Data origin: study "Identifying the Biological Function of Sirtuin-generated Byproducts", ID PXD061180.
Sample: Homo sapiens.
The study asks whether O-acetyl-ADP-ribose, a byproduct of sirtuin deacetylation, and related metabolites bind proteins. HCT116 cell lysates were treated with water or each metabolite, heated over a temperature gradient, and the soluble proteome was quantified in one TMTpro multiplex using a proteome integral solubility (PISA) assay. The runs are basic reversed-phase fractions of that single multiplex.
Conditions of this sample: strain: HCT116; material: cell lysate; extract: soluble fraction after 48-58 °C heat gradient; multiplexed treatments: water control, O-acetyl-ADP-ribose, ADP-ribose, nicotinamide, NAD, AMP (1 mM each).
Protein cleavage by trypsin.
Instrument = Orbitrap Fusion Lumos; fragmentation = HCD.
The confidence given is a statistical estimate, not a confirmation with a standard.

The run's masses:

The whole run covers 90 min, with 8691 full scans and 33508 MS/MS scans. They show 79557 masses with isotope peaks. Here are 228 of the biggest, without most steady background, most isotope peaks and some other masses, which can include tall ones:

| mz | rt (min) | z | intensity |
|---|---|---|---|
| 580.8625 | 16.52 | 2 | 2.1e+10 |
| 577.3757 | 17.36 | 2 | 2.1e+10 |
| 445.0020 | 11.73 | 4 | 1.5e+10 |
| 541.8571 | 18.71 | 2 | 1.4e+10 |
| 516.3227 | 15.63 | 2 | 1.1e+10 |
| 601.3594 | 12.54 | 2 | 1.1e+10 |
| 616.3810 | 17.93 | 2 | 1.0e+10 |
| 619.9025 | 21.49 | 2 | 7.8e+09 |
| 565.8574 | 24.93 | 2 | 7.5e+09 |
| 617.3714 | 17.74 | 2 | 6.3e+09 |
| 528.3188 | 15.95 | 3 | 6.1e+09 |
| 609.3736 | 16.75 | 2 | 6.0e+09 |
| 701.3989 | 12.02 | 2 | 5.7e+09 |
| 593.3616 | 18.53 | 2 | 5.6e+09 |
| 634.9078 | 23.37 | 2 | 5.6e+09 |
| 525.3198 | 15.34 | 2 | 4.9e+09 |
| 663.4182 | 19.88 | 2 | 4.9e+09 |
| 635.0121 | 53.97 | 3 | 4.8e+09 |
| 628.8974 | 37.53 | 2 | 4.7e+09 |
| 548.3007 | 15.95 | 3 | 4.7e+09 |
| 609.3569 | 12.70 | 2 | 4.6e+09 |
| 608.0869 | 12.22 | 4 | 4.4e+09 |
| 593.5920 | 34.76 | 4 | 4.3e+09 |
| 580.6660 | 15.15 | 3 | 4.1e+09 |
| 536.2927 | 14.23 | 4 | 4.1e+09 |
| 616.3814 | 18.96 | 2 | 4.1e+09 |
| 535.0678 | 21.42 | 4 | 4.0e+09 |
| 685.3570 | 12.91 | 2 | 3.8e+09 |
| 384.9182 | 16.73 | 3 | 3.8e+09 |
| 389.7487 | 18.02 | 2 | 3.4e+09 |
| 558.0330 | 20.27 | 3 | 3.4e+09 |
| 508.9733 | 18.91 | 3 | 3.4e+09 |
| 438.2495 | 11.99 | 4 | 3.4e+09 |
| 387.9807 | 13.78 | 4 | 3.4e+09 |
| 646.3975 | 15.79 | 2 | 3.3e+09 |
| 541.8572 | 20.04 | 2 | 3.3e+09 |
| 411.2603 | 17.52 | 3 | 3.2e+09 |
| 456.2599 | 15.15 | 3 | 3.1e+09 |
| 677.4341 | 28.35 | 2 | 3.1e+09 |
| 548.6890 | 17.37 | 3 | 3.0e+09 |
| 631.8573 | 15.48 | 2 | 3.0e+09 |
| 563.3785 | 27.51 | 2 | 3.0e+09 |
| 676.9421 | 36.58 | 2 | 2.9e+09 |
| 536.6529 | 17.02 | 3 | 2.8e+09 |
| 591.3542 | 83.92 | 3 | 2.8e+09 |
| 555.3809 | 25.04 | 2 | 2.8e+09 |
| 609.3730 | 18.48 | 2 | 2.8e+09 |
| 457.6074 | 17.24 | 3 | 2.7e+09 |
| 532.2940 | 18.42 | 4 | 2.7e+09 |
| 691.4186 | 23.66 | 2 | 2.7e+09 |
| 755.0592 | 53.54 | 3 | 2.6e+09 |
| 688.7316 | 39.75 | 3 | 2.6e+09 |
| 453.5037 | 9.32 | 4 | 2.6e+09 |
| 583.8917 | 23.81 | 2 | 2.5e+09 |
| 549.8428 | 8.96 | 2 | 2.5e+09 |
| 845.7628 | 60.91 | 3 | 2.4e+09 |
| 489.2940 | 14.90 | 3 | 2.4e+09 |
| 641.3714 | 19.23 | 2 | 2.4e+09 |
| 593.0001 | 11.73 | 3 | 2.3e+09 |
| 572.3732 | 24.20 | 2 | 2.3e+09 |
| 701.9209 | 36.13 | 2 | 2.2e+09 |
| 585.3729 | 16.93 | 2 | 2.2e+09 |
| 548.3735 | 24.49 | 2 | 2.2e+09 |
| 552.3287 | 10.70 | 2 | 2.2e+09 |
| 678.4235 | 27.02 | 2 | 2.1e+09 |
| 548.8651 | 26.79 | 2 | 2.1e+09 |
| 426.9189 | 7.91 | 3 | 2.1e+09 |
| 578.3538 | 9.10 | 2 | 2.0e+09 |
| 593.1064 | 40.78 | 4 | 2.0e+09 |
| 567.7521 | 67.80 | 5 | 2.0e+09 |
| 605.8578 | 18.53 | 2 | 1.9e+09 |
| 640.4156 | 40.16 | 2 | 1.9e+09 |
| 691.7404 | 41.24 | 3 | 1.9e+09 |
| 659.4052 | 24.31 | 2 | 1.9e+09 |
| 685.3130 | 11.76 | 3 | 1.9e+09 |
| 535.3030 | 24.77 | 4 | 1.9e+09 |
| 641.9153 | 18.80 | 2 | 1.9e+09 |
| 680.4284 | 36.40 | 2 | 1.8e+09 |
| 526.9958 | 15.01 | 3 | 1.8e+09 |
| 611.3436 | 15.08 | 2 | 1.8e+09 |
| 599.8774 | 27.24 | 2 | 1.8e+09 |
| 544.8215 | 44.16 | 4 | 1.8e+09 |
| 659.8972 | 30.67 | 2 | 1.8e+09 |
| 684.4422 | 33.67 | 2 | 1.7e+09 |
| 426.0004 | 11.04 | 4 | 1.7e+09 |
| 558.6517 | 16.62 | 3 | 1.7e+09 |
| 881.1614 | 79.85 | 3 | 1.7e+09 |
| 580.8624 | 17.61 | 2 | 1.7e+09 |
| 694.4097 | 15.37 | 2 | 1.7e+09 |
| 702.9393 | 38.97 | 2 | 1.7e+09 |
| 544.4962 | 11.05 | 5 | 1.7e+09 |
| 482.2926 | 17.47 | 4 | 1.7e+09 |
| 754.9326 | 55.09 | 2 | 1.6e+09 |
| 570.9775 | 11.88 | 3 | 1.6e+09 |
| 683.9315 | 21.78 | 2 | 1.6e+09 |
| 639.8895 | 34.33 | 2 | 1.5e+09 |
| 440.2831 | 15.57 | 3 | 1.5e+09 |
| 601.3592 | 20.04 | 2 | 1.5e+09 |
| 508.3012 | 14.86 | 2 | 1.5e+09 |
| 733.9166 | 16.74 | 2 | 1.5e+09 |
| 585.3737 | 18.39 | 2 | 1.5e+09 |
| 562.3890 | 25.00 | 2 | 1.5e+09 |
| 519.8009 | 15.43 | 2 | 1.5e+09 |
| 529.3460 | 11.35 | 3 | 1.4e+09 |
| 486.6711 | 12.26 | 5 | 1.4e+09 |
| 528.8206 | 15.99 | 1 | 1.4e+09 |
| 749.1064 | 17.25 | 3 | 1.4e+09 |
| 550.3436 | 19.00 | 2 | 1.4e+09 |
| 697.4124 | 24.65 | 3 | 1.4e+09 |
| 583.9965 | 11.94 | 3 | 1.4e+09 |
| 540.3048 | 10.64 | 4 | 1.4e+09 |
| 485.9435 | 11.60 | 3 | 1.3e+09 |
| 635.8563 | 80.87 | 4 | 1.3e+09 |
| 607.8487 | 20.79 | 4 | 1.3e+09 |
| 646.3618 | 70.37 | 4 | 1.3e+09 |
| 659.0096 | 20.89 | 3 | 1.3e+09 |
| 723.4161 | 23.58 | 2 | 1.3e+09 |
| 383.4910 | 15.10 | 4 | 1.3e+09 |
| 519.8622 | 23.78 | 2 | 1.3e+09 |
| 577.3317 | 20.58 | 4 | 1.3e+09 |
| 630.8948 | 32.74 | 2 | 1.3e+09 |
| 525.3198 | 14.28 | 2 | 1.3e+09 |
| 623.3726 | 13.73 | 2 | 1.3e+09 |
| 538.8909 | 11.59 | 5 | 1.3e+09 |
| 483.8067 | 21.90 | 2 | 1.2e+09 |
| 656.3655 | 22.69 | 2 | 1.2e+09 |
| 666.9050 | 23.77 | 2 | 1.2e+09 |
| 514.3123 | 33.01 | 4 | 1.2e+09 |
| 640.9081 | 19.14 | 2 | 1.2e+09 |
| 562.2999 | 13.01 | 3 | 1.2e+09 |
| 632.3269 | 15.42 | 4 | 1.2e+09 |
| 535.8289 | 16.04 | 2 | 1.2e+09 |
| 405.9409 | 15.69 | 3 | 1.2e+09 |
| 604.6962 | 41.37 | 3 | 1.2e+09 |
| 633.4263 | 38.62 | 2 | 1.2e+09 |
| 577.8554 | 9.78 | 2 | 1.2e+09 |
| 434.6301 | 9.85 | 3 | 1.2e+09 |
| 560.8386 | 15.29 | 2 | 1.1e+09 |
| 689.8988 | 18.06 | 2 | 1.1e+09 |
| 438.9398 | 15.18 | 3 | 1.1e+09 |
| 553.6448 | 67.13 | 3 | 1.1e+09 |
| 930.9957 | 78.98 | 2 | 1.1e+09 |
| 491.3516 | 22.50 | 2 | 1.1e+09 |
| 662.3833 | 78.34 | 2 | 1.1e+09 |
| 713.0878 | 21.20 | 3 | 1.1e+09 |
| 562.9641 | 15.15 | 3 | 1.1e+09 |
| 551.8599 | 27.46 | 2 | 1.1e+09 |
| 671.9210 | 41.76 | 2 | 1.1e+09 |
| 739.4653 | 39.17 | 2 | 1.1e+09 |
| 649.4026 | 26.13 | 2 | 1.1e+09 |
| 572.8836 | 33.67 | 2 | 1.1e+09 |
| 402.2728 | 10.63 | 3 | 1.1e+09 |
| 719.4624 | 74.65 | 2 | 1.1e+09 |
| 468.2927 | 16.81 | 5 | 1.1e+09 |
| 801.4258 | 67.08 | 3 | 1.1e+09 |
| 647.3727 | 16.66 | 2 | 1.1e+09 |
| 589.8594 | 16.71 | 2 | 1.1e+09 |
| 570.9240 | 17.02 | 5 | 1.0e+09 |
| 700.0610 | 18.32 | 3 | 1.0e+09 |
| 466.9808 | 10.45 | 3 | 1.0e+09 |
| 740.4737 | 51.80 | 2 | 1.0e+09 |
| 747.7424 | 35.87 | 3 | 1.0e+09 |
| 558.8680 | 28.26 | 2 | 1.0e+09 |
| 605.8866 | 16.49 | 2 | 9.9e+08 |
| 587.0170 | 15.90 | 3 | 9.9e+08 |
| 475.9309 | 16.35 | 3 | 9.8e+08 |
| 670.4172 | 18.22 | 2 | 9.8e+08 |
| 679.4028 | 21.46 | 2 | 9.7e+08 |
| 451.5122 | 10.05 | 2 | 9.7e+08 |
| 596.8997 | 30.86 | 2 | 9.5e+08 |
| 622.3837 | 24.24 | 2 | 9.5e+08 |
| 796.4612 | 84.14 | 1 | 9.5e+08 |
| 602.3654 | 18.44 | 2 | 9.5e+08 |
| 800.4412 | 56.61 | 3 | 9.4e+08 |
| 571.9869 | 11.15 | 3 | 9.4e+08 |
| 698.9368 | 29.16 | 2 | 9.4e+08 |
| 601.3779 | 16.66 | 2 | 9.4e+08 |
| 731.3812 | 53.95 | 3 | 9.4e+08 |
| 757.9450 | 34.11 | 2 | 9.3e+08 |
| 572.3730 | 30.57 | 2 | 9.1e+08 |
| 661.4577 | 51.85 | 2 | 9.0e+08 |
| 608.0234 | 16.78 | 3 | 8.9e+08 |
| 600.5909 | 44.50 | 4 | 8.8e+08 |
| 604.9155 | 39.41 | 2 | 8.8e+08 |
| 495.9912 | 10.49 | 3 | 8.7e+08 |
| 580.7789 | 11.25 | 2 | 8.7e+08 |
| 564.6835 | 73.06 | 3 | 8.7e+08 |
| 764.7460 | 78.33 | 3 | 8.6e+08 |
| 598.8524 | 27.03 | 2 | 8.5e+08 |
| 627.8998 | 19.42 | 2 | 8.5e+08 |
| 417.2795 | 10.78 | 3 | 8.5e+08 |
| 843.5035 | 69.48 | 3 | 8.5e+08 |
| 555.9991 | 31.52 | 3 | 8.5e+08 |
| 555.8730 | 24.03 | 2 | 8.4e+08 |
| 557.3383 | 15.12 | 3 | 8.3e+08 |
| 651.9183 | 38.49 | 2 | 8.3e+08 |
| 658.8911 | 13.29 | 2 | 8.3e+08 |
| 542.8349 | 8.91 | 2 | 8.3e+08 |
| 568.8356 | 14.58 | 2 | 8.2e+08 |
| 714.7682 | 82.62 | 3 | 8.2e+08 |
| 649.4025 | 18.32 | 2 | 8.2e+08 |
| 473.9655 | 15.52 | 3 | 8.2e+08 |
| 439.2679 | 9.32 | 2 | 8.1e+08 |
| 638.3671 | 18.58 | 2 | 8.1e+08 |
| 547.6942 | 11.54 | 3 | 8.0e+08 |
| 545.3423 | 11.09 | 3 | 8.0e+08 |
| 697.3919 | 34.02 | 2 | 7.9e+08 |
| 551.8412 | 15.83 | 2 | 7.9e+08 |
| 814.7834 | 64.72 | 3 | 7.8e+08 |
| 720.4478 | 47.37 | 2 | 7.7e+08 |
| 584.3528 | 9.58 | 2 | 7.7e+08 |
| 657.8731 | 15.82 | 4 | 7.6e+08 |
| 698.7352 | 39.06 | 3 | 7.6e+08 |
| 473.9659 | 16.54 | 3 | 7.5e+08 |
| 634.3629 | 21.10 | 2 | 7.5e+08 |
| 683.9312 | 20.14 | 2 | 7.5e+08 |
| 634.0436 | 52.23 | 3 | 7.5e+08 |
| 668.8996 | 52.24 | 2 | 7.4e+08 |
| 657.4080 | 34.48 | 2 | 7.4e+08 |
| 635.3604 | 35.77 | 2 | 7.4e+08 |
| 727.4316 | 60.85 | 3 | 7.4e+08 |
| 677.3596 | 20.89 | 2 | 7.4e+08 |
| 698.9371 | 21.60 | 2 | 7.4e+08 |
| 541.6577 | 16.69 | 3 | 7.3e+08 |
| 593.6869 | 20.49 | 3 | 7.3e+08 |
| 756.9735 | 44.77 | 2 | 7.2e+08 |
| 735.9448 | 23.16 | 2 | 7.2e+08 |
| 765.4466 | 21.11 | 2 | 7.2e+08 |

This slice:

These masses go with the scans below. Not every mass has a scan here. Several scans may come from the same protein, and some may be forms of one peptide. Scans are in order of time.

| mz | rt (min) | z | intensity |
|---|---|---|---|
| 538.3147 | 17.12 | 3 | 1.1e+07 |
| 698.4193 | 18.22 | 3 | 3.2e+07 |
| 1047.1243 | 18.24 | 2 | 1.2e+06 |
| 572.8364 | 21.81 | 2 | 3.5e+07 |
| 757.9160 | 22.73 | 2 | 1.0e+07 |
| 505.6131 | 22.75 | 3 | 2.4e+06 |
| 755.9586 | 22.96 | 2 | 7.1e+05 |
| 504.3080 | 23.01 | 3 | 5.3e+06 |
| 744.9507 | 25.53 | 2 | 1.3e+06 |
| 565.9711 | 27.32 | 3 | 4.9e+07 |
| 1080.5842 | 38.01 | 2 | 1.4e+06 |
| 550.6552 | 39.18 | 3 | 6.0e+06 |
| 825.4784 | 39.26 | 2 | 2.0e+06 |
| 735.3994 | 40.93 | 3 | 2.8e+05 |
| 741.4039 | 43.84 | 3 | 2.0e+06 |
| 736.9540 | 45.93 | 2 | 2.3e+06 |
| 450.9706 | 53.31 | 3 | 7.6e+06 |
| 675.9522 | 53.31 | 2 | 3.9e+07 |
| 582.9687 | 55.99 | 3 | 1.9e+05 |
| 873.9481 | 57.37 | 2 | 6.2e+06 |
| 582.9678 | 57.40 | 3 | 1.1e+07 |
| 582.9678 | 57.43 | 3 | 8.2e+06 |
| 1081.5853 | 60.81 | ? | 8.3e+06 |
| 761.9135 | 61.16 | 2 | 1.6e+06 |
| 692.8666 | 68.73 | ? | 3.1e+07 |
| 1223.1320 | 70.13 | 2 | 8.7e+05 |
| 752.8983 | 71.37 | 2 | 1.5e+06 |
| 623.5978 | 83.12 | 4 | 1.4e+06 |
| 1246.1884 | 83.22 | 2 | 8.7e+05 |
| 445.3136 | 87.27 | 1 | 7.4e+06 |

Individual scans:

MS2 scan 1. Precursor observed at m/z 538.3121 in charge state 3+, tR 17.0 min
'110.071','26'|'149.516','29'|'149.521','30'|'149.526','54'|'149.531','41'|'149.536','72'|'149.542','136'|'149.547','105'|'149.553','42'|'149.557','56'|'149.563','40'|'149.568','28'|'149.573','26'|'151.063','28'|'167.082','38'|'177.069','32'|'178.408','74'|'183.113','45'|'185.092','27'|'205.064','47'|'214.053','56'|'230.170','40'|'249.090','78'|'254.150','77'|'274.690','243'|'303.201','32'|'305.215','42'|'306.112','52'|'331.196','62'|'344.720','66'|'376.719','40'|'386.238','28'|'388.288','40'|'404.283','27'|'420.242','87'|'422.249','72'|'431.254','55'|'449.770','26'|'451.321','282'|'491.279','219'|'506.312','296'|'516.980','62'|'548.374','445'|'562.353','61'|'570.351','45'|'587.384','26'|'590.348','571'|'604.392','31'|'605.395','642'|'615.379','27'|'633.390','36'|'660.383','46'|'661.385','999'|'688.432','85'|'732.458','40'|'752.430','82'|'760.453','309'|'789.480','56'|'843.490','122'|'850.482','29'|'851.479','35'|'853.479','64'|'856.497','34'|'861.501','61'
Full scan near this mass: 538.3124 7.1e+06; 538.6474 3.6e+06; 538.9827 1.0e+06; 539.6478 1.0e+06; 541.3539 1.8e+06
Interpretation: [TMTpro]-YGINTDPPK[TMTpro]
Conf.: fairly high
Ions assigned: 274.690 [y2++], 305.215 [intact tag], 422.249 [y5-H2O++], 431.254 [y5++], 451.321 [y1], 548.374 [y2], 752.430 [b4], 760.453 [y4], 843.490 [y5-H2O], 853.479 [b5], 861.501 [y5]

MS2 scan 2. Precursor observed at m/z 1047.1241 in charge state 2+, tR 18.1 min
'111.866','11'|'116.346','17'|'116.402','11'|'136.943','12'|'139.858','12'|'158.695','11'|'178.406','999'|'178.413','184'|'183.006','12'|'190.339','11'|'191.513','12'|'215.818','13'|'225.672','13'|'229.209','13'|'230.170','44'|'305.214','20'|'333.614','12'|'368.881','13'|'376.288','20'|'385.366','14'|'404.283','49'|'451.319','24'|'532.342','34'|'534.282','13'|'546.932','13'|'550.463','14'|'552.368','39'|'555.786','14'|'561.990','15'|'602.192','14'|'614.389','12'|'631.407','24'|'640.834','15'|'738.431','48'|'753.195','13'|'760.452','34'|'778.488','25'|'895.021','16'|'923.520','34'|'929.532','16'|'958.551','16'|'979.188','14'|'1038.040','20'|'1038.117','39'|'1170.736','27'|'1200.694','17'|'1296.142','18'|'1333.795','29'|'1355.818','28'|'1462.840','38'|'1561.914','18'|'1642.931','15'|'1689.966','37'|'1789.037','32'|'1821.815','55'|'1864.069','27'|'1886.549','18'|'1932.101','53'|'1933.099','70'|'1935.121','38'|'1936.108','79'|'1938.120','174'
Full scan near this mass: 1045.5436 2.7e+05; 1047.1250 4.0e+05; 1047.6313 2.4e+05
Interpretation: [TMTpro]-VQVEYK[TMTpro]GETK[TMTpro]
Conf.: high
Ions assigned: 305.214 [intact tag], 376.288 [a1], 404.283 [b1], 451.319 [y1], 532.342 [b2], 552.368 [y2], 614.389 [b3-NH3], 631.407 [b3], 738.431 [y4], 760.452 [b4], 923.520 [b5], 1038.117 [precursor-H2O++], 1170.736 [y5], 1333.795 [y6], 1355.818 [b6], 1462.840 [y7], 1561.914 [y8], 1642.931 [b9], 1689.966 [y9]

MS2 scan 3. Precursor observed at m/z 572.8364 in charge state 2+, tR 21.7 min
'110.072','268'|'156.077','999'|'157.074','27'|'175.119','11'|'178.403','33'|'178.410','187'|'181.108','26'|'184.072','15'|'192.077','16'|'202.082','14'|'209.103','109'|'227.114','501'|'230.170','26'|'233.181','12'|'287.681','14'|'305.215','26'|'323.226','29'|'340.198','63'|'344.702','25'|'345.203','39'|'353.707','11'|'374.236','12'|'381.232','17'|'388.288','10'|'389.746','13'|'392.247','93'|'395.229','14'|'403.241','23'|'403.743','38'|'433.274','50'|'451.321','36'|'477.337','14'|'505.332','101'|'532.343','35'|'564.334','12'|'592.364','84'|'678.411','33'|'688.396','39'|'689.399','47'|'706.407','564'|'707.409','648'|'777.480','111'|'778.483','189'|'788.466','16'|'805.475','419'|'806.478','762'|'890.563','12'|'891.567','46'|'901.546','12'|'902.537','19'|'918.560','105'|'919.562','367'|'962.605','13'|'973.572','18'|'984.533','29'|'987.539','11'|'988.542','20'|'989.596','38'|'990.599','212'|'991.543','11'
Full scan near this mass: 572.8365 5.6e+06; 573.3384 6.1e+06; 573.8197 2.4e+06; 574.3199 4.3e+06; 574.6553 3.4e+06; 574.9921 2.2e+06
Interpretation: [TMTpro]-SLSNVIAH
Conf.: high
Ions assigned: 110.072 [imm. H], 156.077 [y1], 184.072 [SN-H2O internal], 202.082 [SN internal], 209.103 [y2-H2O], 227.114 [y2], 305.215 [intact tag], 340.198 [y3], 392.247 [b1], 477.337 [a2], 505.332 [b2], 592.364 [b3], 678.411 [a4], 688.396 [b4-H2O], 706.407 [b4], 777.480 [a5], 805.475 [b5], 890.563 [a6], 918.560 [b6], 989.596 [b7]

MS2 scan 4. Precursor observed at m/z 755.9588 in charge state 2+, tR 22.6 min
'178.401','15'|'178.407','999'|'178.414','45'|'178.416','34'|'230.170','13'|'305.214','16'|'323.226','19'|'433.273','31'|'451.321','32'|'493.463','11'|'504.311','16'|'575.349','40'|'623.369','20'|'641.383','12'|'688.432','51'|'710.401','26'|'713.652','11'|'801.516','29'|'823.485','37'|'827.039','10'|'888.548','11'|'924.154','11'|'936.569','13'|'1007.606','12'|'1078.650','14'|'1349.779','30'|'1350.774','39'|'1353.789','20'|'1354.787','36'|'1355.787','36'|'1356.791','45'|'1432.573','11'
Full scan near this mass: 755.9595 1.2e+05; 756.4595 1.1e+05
Interpretation: [TMTpro]-QAAILSGDK[TMTpro]
Conf.: high
Ions assigned: 305.214 [intact tag], 433.273 [b1], 451.321 [y1], 504.311 [b2], 575.349 [b3], 623.369 [y3], 688.432 [b4], 710.401 [y4], 801.516 [b5], 823.485 [y5], 888.548 [b6], 936.569 [y6], 1007.606 [y7], 1078.650 [y8]

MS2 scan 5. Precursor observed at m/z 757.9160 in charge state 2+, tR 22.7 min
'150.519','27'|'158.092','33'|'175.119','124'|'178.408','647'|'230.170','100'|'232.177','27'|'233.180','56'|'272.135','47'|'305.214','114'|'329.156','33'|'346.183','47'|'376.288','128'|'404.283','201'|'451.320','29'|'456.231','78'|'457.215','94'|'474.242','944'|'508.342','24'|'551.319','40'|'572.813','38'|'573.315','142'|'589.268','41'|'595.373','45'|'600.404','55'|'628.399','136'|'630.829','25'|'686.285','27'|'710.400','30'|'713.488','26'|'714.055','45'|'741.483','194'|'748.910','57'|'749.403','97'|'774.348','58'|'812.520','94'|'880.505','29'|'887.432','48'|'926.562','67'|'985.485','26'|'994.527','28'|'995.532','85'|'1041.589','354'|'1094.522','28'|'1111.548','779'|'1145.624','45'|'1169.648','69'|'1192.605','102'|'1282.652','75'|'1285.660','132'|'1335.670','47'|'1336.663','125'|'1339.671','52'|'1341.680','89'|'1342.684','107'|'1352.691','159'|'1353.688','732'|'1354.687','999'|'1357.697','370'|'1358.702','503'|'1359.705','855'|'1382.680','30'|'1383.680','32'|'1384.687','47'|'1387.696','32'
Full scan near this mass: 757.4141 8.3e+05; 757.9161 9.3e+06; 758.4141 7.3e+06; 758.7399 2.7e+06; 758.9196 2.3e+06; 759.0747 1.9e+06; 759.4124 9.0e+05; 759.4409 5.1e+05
Interpretation: [TMTpro]-VE[Dehydrated]IIANDQGNR
Conf.: fairly high
Also possible: [TMTpro]-VE[Dehydrated]ILANDQGNR [very low]
Ions assigned under the best match: 158.092 [y1-NH3], 175.119 [y1], 272.135 [y2-NH3], 305.214 [intact tag], 329.156 [y3-NH3], 346.183 [y3], 376.288 [a1], 404.283 [b1], 456.231 [y4-H2O], 457.215 [y4-NH3], 474.242 [y4], 589.268 [y5], 600.404 [a3], 628.399 [b3], 686.285 [y6-NH3], 713.488 [a4], 741.483 [b4], 748.910 [precursor-H2O++], 749.403 [precursor-NH3++], 774.348 [y7], 812.520 [b5], 887.432 [y8], 926.562 [b6], 1041.589 [b7], 1094.522 [y10-NH3], 1111.548 [y10], 1169.648 [b8]

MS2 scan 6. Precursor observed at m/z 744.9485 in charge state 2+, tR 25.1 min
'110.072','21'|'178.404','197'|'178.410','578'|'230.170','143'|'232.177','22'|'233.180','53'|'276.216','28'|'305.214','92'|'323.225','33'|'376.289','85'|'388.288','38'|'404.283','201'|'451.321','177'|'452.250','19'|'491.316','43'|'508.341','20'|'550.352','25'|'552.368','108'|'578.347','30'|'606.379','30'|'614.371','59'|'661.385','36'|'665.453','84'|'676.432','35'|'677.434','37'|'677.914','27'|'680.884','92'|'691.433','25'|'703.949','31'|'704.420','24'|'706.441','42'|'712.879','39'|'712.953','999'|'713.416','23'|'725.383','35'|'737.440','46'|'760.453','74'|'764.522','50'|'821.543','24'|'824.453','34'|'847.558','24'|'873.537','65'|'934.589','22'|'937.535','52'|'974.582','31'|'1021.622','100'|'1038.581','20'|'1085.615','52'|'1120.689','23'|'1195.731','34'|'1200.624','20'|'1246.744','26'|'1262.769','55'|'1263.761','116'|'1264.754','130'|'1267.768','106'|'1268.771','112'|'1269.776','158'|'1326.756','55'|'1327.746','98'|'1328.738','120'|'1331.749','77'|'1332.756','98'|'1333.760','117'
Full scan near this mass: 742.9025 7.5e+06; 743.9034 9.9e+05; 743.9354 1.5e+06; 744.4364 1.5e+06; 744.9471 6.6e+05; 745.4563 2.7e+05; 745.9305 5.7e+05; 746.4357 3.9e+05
Interpretation: [TMTpro]-VSSM[Oxidation]VLTK[TMTpro]
Conf.: high
Ions assigned: 305.214 [intact tag], 376.289 [a1], 404.283 [b1], 451.321 [y1], 491.316 [b2], 550.352 [a3], 552.368 [y2], 578.347 [b3], 661.385 [b4-CH4SO], 665.453 [y3], 712.953 [precursor-CH4SO++], 725.383 [b4], 760.453 [b5-CH4SO], 764.522 [y4], 824.453 [b5], 847.558 [y5-CH4SO], 873.537 [b6-CH4SO], 934.589 [y6-CH4SO], 937.535 [b6], 974.582 [b7-CH4SO], 1021.622 [y7-CH4SO], 1038.581 [b7], 1085.615 [y7]

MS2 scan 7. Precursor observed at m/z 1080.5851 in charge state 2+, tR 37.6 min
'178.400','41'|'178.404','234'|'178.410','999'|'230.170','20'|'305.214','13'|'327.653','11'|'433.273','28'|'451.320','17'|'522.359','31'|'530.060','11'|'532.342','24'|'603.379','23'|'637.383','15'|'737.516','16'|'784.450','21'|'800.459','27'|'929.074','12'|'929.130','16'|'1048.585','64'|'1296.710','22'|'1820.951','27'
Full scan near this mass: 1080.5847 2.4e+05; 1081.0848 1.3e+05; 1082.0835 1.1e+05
Interpretation: [TMTpro]-QVAM[Oxidation]NPTNTVFDAK[TMTpro]
Conf.: fairly high
Ions assigned: 305.214 [intact tag], 433.273 [b1], 451.320 [y1], 522.359 [y2], 532.342 [b2], 603.379 [b3], 637.383 [y3], 784.450 [y4], 800.459 [b5-CH4SO], 1048.585 [precursor-CH4SO++], 1296.710 [y9]

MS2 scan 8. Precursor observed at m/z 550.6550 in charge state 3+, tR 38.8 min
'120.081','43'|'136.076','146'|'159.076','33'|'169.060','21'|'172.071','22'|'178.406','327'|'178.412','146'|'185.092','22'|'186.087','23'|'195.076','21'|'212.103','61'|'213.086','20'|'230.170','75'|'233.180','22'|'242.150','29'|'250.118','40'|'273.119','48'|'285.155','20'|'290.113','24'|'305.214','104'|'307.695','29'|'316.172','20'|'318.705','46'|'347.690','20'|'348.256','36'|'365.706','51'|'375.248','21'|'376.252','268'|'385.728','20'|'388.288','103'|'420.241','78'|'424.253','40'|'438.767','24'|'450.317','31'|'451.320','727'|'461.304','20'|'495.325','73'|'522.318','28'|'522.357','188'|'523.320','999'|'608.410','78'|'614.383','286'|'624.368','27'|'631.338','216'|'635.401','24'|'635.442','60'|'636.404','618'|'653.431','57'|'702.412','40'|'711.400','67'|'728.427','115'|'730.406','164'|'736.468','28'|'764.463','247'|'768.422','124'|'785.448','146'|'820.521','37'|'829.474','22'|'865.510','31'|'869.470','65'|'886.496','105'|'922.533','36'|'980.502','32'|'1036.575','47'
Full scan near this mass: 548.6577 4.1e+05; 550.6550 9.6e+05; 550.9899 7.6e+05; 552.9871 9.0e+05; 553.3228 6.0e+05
Interpretation: [TMTpro]-AFLQTGNYK[TMTpro]
Conf.: high
Ions assigned: 120.081 [imm. F], 136.076 [imm. Y], 159.076 [TG internal], 172.071 [GN internal], 242.150 [LQ internal], 273.119 [TGN internal], 305.214 [intact tag], 307.695 [y2++], 348.256 [a1], 376.252 [b1], 451.320 [y1], 495.325 [a2], 523.320 [b2], 608.410 [a3], 614.383 [y2], 636.404 [b3], 711.400 [y3-NH3], 728.427 [y3], 736.468 [a4], 764.463 [b4], 768.422 [y4-NH3], 785.448 [y4], 865.510 [b5], 869.470 [y5-NH3], 886.496 [y5], 922.533 [b6], 1036.575 [b7]

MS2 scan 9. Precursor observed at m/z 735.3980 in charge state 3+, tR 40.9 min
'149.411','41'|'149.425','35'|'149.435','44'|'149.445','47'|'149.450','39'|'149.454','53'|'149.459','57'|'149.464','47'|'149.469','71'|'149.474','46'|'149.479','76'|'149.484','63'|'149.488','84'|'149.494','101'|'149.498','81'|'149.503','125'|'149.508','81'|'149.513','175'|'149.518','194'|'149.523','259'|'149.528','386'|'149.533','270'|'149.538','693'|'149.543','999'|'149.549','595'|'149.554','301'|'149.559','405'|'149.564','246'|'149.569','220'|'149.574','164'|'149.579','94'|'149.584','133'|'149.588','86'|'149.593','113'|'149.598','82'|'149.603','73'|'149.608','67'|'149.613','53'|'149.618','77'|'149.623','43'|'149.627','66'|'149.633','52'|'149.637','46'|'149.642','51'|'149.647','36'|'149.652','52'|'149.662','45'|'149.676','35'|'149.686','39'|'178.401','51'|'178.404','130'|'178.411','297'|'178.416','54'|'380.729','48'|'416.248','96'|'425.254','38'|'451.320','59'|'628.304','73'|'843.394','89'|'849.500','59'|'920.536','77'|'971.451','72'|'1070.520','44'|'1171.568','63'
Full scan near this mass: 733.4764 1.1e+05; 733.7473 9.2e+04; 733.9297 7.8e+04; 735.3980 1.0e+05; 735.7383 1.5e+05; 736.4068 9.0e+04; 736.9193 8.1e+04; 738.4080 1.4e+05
Interpretation: [TMTpro]-TLTGTAALTVQSQED[Dehydrated]NLR
Conf.: very low
Also possible: [TMTpro]-TLTGTAALTVQSQE[Dehydrated]DNLR [very low]
Ions assigned under the best match: 628.304 [y5], 843.394 [y7], 849.500 [b6], 920.536 [b7], 971.451 [y8], 1070.520 [y9], 1171.568 [y10]

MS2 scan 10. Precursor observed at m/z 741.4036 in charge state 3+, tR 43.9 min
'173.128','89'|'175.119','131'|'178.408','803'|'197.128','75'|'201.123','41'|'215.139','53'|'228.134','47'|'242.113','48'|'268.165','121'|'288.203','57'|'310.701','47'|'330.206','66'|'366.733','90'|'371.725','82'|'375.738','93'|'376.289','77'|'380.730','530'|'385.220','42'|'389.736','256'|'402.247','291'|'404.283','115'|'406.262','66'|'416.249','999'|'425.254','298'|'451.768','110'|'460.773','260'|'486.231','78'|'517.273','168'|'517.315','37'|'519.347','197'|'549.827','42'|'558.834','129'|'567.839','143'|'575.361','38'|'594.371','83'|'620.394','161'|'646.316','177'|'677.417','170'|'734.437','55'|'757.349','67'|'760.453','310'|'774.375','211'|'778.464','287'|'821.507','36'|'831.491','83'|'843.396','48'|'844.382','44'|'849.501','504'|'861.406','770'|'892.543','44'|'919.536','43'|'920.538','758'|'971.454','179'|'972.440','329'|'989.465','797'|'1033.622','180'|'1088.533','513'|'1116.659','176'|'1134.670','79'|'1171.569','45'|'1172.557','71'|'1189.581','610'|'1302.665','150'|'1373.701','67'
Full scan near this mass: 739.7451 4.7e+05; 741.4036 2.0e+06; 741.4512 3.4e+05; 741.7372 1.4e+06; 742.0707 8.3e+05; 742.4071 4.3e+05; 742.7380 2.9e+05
Interpretation: [TMTpro]-TLTGTAALTVQSQEDNLR
Conf.: high
Ions assigned: 173.128 [TV-CO internal], 175.119 [y1], 197.128 [LT-H2O internal], 201.123 [TV internal], 215.139 [LT internal], 228.134 [VQ internal], 288.203 [y2], 385.220 [y3-NH3], 402.247 [y3], 406.262 [b1], 486.231 [y8-H2O++], 517.273 [y4], 519.347 [b2], 620.394 [b3], 646.316 [y5], 677.417 [b4], 757.349 [y6-NH3], 760.453 [b5-H2O], 774.375 [y6], 778.464 [b5], 821.507 [a6], 831.491 [b6-H2O], 843.396 [y7-H2O], 844.382 [y7-NH3], 849.501 [b6], 861.406 [y7], 892.543 [a7], 920.538 [b7], 971.454 [y8-H2O], 972.440 [y8-NH3], 989.465 [y8], 1033.622 [b8], 1088.533 [y9], 1116.659 [b9-H2O], 1134.670 [b9], 1171.569 [y10-H2O], 1172.557 [y10-NH3], 1189.581 [y10], 1302.665 [y11], 1373.701 [y12]

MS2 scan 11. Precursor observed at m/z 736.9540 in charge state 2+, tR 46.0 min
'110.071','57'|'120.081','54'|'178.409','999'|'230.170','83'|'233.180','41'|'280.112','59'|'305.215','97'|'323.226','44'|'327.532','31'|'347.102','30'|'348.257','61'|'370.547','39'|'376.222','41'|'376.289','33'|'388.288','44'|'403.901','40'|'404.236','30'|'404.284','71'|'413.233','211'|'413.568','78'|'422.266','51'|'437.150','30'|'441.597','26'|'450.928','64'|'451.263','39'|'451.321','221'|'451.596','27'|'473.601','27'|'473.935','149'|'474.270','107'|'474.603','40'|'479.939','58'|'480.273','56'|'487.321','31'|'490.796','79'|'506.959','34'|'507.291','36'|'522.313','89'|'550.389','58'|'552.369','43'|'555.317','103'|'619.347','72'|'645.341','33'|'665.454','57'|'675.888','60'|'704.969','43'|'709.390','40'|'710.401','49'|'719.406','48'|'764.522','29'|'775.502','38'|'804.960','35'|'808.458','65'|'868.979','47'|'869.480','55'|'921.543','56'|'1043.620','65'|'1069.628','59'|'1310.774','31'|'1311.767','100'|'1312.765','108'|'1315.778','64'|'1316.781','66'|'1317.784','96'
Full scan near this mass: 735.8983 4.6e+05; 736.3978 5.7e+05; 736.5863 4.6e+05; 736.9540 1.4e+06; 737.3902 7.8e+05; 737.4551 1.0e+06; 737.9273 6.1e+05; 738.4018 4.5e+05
Relative to scan 6, this peptide measures about 15.99 Da lighter. The peaks in common include scan 6's b1, y1, y2, y3 and y4. Moved by the same mass: scan 6's b4 to 709.390, b5 to 808.458, b6 to 921.543, y7 to 1069.628.
Interpretation: [TMTpro]-VSSMVLTK[TMTpro]
Conf.: medium
Ions assigned: 305.215 [intact tag], 376.289 [a1], 404.284 [b1], 451.321 [y1], 552.369 [y2], 665.454 [y3], 709.390 [b4], 764.522 [y4], 808.458 [b5], 921.543 [b6], 1069.628 [y7]

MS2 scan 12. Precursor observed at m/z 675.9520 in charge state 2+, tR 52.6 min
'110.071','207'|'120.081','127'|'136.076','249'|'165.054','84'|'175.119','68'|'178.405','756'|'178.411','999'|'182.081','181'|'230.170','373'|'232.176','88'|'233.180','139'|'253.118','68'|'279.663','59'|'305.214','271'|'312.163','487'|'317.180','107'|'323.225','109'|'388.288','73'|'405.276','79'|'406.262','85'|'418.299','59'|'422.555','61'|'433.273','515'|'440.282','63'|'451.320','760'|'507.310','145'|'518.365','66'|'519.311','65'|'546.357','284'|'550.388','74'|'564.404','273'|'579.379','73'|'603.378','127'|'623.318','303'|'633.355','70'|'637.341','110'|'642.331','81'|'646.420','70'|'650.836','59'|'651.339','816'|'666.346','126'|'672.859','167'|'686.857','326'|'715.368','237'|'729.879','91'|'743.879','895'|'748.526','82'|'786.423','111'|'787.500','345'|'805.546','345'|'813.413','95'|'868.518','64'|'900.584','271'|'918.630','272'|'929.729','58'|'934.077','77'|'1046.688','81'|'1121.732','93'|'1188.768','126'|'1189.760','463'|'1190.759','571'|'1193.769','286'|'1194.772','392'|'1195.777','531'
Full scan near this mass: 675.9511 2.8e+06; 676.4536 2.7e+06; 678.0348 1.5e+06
Interpretation: [TMTpro]-QLGAILK[TMTpro]
Conf.: fairly high
Ions assigned: 305.214 [intact tag], 405.276 [a1], 433.273 [b1], 451.320 [y1], 518.365 [a2], 546.357 [b2], 564.404 [y2], 603.378 [b3], 748.526 [y4], 787.500 [b5], 805.546 [y5], 900.584 [b6], 918.630 [y6]

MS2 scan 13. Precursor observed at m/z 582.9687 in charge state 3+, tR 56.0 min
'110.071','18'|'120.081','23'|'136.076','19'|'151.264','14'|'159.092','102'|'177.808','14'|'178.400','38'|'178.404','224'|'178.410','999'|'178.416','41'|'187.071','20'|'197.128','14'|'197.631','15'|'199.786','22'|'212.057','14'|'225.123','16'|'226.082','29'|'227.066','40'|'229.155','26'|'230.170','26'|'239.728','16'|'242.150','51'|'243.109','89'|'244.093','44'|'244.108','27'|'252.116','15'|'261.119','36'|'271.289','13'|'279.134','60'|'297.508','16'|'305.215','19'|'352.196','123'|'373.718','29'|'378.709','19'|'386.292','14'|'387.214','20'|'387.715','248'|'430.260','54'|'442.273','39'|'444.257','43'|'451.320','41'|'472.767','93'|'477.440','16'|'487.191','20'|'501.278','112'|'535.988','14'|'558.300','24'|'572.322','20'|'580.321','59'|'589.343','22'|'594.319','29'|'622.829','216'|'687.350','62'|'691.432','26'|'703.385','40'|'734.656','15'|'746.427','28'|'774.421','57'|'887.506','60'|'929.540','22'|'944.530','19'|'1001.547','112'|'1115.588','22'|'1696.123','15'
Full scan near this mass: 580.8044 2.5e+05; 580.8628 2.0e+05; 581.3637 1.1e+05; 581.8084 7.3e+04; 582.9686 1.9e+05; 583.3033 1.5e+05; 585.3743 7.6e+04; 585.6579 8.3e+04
Interpretation: [TMTpro]-HFNALGGWGELQN
Conf.: high
Ions assigned: 110.071 [imm. H], 120.081 [imm. F], 159.092 [imm. W], 242.150 [ALG internal], 243.109 [y2-H2O], 244.093 [y2-NH3], 261.119 [y2], 305.215 [intact tag], 352.196 [b3++], 378.709 [b4-H2O++], 387.715 [b4++], 442.273 [b1], 444.257 [b5++], 472.767 [b6++], 501.278 [b7++], 589.343 [b2], 594.319 [b8++], 622.829 [b9++], 687.350 [b10++], 703.385 [b3], 746.427 [a4], 774.421 [b4], 887.506 [b5], 944.530 [b6], 1001.547 [b7]

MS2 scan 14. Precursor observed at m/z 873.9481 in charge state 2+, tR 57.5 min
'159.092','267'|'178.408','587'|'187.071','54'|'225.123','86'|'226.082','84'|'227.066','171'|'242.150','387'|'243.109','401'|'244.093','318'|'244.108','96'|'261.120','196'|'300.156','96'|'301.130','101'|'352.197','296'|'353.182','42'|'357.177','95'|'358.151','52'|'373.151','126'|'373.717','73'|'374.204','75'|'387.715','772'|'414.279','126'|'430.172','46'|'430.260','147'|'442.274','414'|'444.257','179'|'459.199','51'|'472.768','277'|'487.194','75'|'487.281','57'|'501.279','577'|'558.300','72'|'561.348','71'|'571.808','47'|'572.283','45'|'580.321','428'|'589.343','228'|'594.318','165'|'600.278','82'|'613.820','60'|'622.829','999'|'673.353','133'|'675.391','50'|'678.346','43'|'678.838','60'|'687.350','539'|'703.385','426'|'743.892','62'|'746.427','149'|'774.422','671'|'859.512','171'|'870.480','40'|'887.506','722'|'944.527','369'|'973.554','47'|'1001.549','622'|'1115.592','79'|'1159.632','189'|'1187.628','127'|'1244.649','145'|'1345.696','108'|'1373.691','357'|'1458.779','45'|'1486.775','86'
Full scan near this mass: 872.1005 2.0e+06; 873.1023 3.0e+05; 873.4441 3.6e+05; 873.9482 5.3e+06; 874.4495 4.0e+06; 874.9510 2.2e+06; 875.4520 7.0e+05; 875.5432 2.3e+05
The same neutral mass as scan 13, at another charge, but 2 min later. The peaks in common include that scan's b6, b6++, b7, b7++, b8++, b9++, b10++ and y2.
Interpretation: [TMTpro]-HFNALGGWGELQN
Conf.: high
Ions assigned: 159.092 [imm. W], 187.071 [GE internal], 242.150 [LQ internal], 243.109 [y2-H2O], 244.093 [y2-NH3], 244.108 [GW internal], 261.120 [y2], 300.156 [GEL internal], 301.130 [GGW internal], 357.177 [y3-NH3], 358.151 [GGWG internal], 373.151 [WGE internal], 374.204 [y3], 414.279 [a1], 430.172 [GWGE internal], 442.274 [b1], 472.768 [b6++], 501.279 [b7++], 561.348 [a2], 589.343 [b2], 594.318 [b8++], 613.820 [b9-H2O++], 622.829 [b9++], 675.391 [a3], 678.346 [b10-H2O++], 678.838 [b10-NH3++], 687.350 [b10++], 703.385 [b3], 743.892 [b11++], 746.427 [a4], 774.422 [b4], 859.512 [a5], 870.480 [b5-NH3], 887.506 [b5], 944.527 [b6], 973.554 [a7], 1001.549 [b7], 1159.632 [a8], 1187.628 [b8], 1244.649 [b9], 1345.696 [a10], 1373.691 [b10], 1458.779 [a11], 1486.775 [b11]

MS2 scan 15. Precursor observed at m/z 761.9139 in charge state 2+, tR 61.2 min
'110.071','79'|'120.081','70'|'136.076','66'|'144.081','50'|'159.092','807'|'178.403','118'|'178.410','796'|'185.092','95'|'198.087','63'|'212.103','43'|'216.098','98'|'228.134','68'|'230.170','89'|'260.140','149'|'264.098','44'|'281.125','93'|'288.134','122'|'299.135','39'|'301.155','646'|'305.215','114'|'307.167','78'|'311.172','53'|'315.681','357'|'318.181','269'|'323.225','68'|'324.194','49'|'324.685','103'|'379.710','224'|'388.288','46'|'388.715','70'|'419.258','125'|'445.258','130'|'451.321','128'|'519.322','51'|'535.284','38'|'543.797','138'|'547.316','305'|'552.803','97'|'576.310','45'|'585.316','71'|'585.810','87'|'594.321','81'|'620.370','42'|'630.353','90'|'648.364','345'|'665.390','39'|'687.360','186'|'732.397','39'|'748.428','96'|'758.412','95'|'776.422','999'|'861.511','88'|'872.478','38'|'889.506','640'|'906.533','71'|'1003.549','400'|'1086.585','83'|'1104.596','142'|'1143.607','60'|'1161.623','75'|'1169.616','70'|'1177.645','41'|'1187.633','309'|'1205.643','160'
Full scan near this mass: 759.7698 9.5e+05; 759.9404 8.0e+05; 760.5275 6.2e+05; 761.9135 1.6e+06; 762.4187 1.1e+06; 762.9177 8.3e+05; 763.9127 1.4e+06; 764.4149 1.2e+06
Interpretation: [TMTpro]-NQTQLNTTWL
Conf.: high
Ions assigned: 159.092 [imm. W], 198.087 [NT-H2O internal], 216.098 [NT internal], 228.134 [LN internal], 260.140 [TW-CO internal], 288.134 [TW internal], 305.215 [intact tag], 318.181 [y2], 419.258 [b1], 519.322 [a2], 547.316 [b2], 620.370 [a3], 630.353 [b3-H2O], 648.364 [b3], 748.428 [a4], 758.412 [b4-H2O], 776.422 [b4], 861.511 [a5], 872.478 [b5-NH3], 889.506 [b5], 1003.549 [b6], 1086.585 [b7-H2O], 1104.596 [b7], 1177.645 [a8], 1187.633 [b8-H2O], 1205.643 [b8]

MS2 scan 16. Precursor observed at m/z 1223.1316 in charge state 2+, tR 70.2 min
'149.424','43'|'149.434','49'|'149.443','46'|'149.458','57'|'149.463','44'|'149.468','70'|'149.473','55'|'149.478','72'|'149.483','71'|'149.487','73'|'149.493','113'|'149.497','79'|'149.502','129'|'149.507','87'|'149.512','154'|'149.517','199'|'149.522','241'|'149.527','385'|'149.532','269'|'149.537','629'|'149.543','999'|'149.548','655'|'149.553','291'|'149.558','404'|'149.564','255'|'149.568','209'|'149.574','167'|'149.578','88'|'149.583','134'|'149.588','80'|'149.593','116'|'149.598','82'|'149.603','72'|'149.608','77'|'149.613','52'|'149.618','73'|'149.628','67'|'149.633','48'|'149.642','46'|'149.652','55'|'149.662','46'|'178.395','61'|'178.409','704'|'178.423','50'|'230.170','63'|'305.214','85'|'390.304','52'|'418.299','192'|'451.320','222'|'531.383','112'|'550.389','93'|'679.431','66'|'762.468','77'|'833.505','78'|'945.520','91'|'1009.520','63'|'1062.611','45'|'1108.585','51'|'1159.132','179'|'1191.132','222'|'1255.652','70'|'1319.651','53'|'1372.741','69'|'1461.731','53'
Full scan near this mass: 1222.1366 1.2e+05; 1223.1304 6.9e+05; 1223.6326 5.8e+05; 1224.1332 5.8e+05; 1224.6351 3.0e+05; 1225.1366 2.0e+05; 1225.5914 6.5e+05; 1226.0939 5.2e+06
Interpretation: [TMTpro]-LLM[Oxidation]SEDYFTQAM[Oxidation]EVK[TMTpro]
Conf.: fairly high
Ions assigned: 305.214 [intact tag], 390.304 [a1], 418.299 [b1], 451.320 [y1], 531.383 [b2], 550.389 [y2], 679.431 [y3], 762.468 [y4-CH4SO], 833.505 [y5-CH4SO], 945.520 [b6-CH4SO], 1009.520 [b6], 1062.611 [y7-CH4SO], 1108.585 [b7-CH4SO], 1191.132 [precursor-CH4SO++], 1255.652 [b8-CH4SO], 1319.651 [b8], 1372.741 [y9-CH4SO]

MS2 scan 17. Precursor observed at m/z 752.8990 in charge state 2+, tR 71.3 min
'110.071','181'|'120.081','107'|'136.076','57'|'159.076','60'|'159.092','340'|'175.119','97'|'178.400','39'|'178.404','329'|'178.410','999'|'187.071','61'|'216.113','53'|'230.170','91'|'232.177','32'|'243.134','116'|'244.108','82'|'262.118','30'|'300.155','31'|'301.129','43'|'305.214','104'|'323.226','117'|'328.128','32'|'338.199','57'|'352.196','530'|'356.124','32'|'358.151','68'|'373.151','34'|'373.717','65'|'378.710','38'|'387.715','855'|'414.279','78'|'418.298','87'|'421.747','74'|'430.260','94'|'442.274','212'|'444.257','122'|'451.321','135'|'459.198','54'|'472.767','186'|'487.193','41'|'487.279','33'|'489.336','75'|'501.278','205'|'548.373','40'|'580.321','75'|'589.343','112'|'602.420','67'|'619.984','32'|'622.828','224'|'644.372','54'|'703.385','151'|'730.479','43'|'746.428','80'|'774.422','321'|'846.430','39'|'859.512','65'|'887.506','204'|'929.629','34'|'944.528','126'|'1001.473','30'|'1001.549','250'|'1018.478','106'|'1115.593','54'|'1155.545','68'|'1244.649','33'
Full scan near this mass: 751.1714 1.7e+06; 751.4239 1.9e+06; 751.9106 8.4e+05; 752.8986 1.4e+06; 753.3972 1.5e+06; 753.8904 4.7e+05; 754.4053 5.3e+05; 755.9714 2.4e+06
Compared with scan 14, this peptide measures about 242.10 Da lighter. The peaks in common include scan 14's b4, b5, b6, b6++, b7, b7++, b9 and b9++.
Interpretation: [TMTpro]-HFNALGGWGEL
Conf.: high
Ions assigned: 110.071 [imm. H], 120.081 [imm. F], 159.092 [imm. W], 243.134 [y2-H2O], 300.155 [y3-H2O], 301.129 [GGW internal], 305.214 [intact tag], 358.151 [GGWG internal], 373.151 [WGE internal], 414.279 [a1], 442.274 [b1], 444.257 [b5++], 472.767 [b6++], 501.278 [b7++], 589.343 [b2], 622.828 [b9++], 703.385 [b3], 746.428 [a4], 774.422 [b4], 859.512 [a5], 887.506 [b5], 944.528 [b6], 1001.549 [b7], 1244.649 [b9]

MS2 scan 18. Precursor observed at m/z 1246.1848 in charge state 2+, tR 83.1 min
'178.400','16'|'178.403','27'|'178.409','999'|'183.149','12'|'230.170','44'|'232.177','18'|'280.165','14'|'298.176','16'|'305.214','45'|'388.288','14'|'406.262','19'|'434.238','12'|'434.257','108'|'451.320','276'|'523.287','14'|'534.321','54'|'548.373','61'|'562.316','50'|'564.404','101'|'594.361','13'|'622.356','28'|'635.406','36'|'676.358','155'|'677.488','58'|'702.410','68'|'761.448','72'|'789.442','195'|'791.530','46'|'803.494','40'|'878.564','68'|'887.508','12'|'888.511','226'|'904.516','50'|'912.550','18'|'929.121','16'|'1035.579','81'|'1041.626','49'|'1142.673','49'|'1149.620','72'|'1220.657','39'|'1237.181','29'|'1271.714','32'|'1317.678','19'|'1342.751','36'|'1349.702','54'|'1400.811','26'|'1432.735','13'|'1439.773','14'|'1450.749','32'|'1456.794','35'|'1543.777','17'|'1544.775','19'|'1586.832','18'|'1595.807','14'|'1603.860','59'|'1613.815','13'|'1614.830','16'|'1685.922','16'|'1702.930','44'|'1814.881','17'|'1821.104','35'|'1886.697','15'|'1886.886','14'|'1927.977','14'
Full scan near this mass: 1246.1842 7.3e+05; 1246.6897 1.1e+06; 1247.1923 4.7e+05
Interpretation: [TMTpro]-EQNIVFNAETYSNLIK[TMTpro]
Conf.: high
Ions assigned: 305.214 [intact tag], 406.262 [a1], 434.257 [b1], 451.320 [y1], 534.321 [a2], 562.316 [b2], 564.404 [y2], 676.358 [b3], 677.488 [y3], 761.448 [a4], 789.442 [b4], 791.530 [y4], 878.564 [y5], 888.511 [b5], 1035.579 [b6], 1041.626 [y6], 1142.673 [y7], 1149.620 [b7], 1220.657 [b8], 1237.181 [precursor-H2O++], 1271.714 [y8], 1342.751 [y9], 1349.702 [b9], 1432.735 [b10-H2O], 1439.773 [y10-NH3], 1450.749 [b10], 1456.794 [y10], 1586.832 [y11-NH3], 1595.807 [b11-H2O], 1603.860 [y11], 1613.815 [b11], 1614.830 [b11 13C], 1702.930 [y12], 1814.881 [b13], 1927.977 [b14]

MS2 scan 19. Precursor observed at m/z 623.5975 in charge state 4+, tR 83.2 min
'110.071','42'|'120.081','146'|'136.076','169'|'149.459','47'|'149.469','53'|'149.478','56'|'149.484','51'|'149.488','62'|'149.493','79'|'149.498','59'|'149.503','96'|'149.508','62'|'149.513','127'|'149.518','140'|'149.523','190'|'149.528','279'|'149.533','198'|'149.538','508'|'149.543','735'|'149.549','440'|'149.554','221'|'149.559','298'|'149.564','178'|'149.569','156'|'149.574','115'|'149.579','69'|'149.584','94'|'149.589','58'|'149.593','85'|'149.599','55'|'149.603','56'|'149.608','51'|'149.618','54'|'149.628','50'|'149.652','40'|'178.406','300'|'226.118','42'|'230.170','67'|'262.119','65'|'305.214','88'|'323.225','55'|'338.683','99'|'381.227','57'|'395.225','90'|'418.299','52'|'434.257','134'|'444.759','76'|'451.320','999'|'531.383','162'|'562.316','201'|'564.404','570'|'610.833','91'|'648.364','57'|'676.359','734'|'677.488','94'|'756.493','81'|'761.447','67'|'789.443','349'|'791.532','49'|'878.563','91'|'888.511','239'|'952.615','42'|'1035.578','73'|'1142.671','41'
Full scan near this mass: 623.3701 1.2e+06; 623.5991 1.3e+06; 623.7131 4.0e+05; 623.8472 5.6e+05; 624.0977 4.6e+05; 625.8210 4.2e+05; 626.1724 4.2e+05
The same neutral mass as scan 18, in a different charge state and at about the same time. The peaks in common include that scan's b5, b6, y1, y2, y3, y4, y5 and y7.
Interpretation: [TMTpro]-EQNIVFNAETYSNLIK[TMTpro]
Conf.: high
Ions assigned: 120.081 [imm. F], 136.076 [imm. Y], 305.214 [intact tag], 434.257 [b1], 451.320 [y1], 562.316 [b2], 564.404 [y2], 648.364 [a3], 676.359 [b3], 677.488 [y3], 761.447 [a4], 789.443 [b4], 791.532 [y4], 878.563 [y5], 888.511 [b5], 1035.578 [b6], 1142.671 [y7]

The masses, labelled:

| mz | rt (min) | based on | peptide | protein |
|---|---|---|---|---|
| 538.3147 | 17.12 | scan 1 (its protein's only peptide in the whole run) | [TMTpro]-YGINTDPPK[TMTpro] | SF3B6 (rests on one peptide) |
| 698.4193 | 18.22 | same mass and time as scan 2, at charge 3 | [TMTpro]-VQVEYK[TMTpro]GETK[TMTpro] | HSPA8 (or a close relative) |
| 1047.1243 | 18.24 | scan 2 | [TMTpro]-VQVEYK[TMTpro]GETK[TMTpro] | HSPA8 (or a close relative) |
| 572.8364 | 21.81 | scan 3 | [TMTpro]-SLSNVIAH | LTA4H |
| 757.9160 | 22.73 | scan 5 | [TMTpro]-VE[Dehydrated]IIANDQGNR | HSPA8 (or a close relative) |
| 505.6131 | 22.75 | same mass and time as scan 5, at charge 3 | [TMTpro]-VE[Dehydrated]IIANDQGNR | HSPA8 (or a close relative) |
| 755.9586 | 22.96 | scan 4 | [TMTpro]-QAAILSGDK[TMTpro] | HSPA8 |
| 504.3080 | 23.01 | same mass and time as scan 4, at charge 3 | [TMTpro]-QAAILSGDK[TMTpro] | HSPA8 |
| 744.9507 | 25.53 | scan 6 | [TMTpro]-VSSM[Oxidation]VLTK[TMTpro] | HSPA8 |
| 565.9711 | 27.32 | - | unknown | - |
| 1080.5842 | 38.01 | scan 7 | [TMTpro]-QVAM[Oxidation]NPTNTVFDAK[TMTpro] | HSPA8 |
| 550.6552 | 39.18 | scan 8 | [TMTpro]-AFLQTGNYK[TMTpro] | LRPPRC |
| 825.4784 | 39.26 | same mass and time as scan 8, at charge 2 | [TMTpro]-AFLQTGNYK[TMTpro] | LRPPRC |
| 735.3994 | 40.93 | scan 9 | [TMTpro]-TLTGTAALTVQSQED[Dehydrated]NLR (only a guess) | LTA4H, if the peptide is right |
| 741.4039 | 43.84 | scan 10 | [TMTpro]-TLTGTAALTVQSQEDNLR | LTA4H |
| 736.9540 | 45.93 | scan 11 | [TMTpro]-VSSMVLTK[TMTpro] (uncertain) | HSPA8, if the peptide is right |
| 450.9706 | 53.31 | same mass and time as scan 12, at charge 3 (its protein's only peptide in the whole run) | [TMTpro]-QLGAILK[TMTpro] | MCAT (rests on one peptide) |
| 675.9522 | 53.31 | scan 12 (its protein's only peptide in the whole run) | [TMTpro]-QLGAILK[TMTpro] | MCAT (rests on one peptide) |
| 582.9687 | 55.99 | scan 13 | [TMTpro]-HFNALGGWGELQN | LTA4H |
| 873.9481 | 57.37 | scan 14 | [TMTpro]-HFNALGGWGELQN | LTA4H |
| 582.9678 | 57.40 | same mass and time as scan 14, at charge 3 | [TMTpro]-HFNALGGWGELQN | LTA4H |
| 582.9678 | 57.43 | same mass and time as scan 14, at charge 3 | [TMTpro]-HFNALGGWGELQN | LTA4H |
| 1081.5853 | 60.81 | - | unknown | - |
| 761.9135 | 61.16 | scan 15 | [TMTpro]-NQTQLNTTWL | PUS7 |
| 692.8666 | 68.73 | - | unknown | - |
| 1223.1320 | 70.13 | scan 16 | [TMTpro]-LLM[Oxidation]SEDYFTQAM[Oxidation]EVK[TMTpro] | LRPPRC |
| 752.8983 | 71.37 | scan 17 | [TMTpro]-HFNALGGWGEL | LTA4H |
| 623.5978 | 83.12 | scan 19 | [TMTpro]-EQNIVFNAETYSNLIK[TMTpro] | LRPPRC |
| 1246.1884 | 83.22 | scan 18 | [TMTpro]-EQNIVFNAETYSNLIK[TMTpro] | LRPPRC |
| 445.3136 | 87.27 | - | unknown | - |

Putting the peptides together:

- Scans 2, 4, 5, 6 and 7: 5 peptides of Heat shock cognate 71 kDa protein (HSPA8, P11142). These scans cover residues 26-36, 58-71, 103-112, 119-126 and 376-384 of its 646 residues. 2 of the peptides could also come from a close relative. Scan 11 may belong here too.
- Scans 3, 10, 13, 14 and 17: 4 peptides of Leukotriene A-4 hydrolase (LTA4H, P09960). These scans cover residues 34-51, 289-296 and 340-352 of its 611 residues. Scan 9 may belong here too.
- Scans 8, 16, 18 and 19: 3 peptides of Leucine-rich PPR motif-containing protein, mitochondrial (LRPPRC, P42704). These scans cover residues 897-905 and 1060-1090 of its 1394 residues.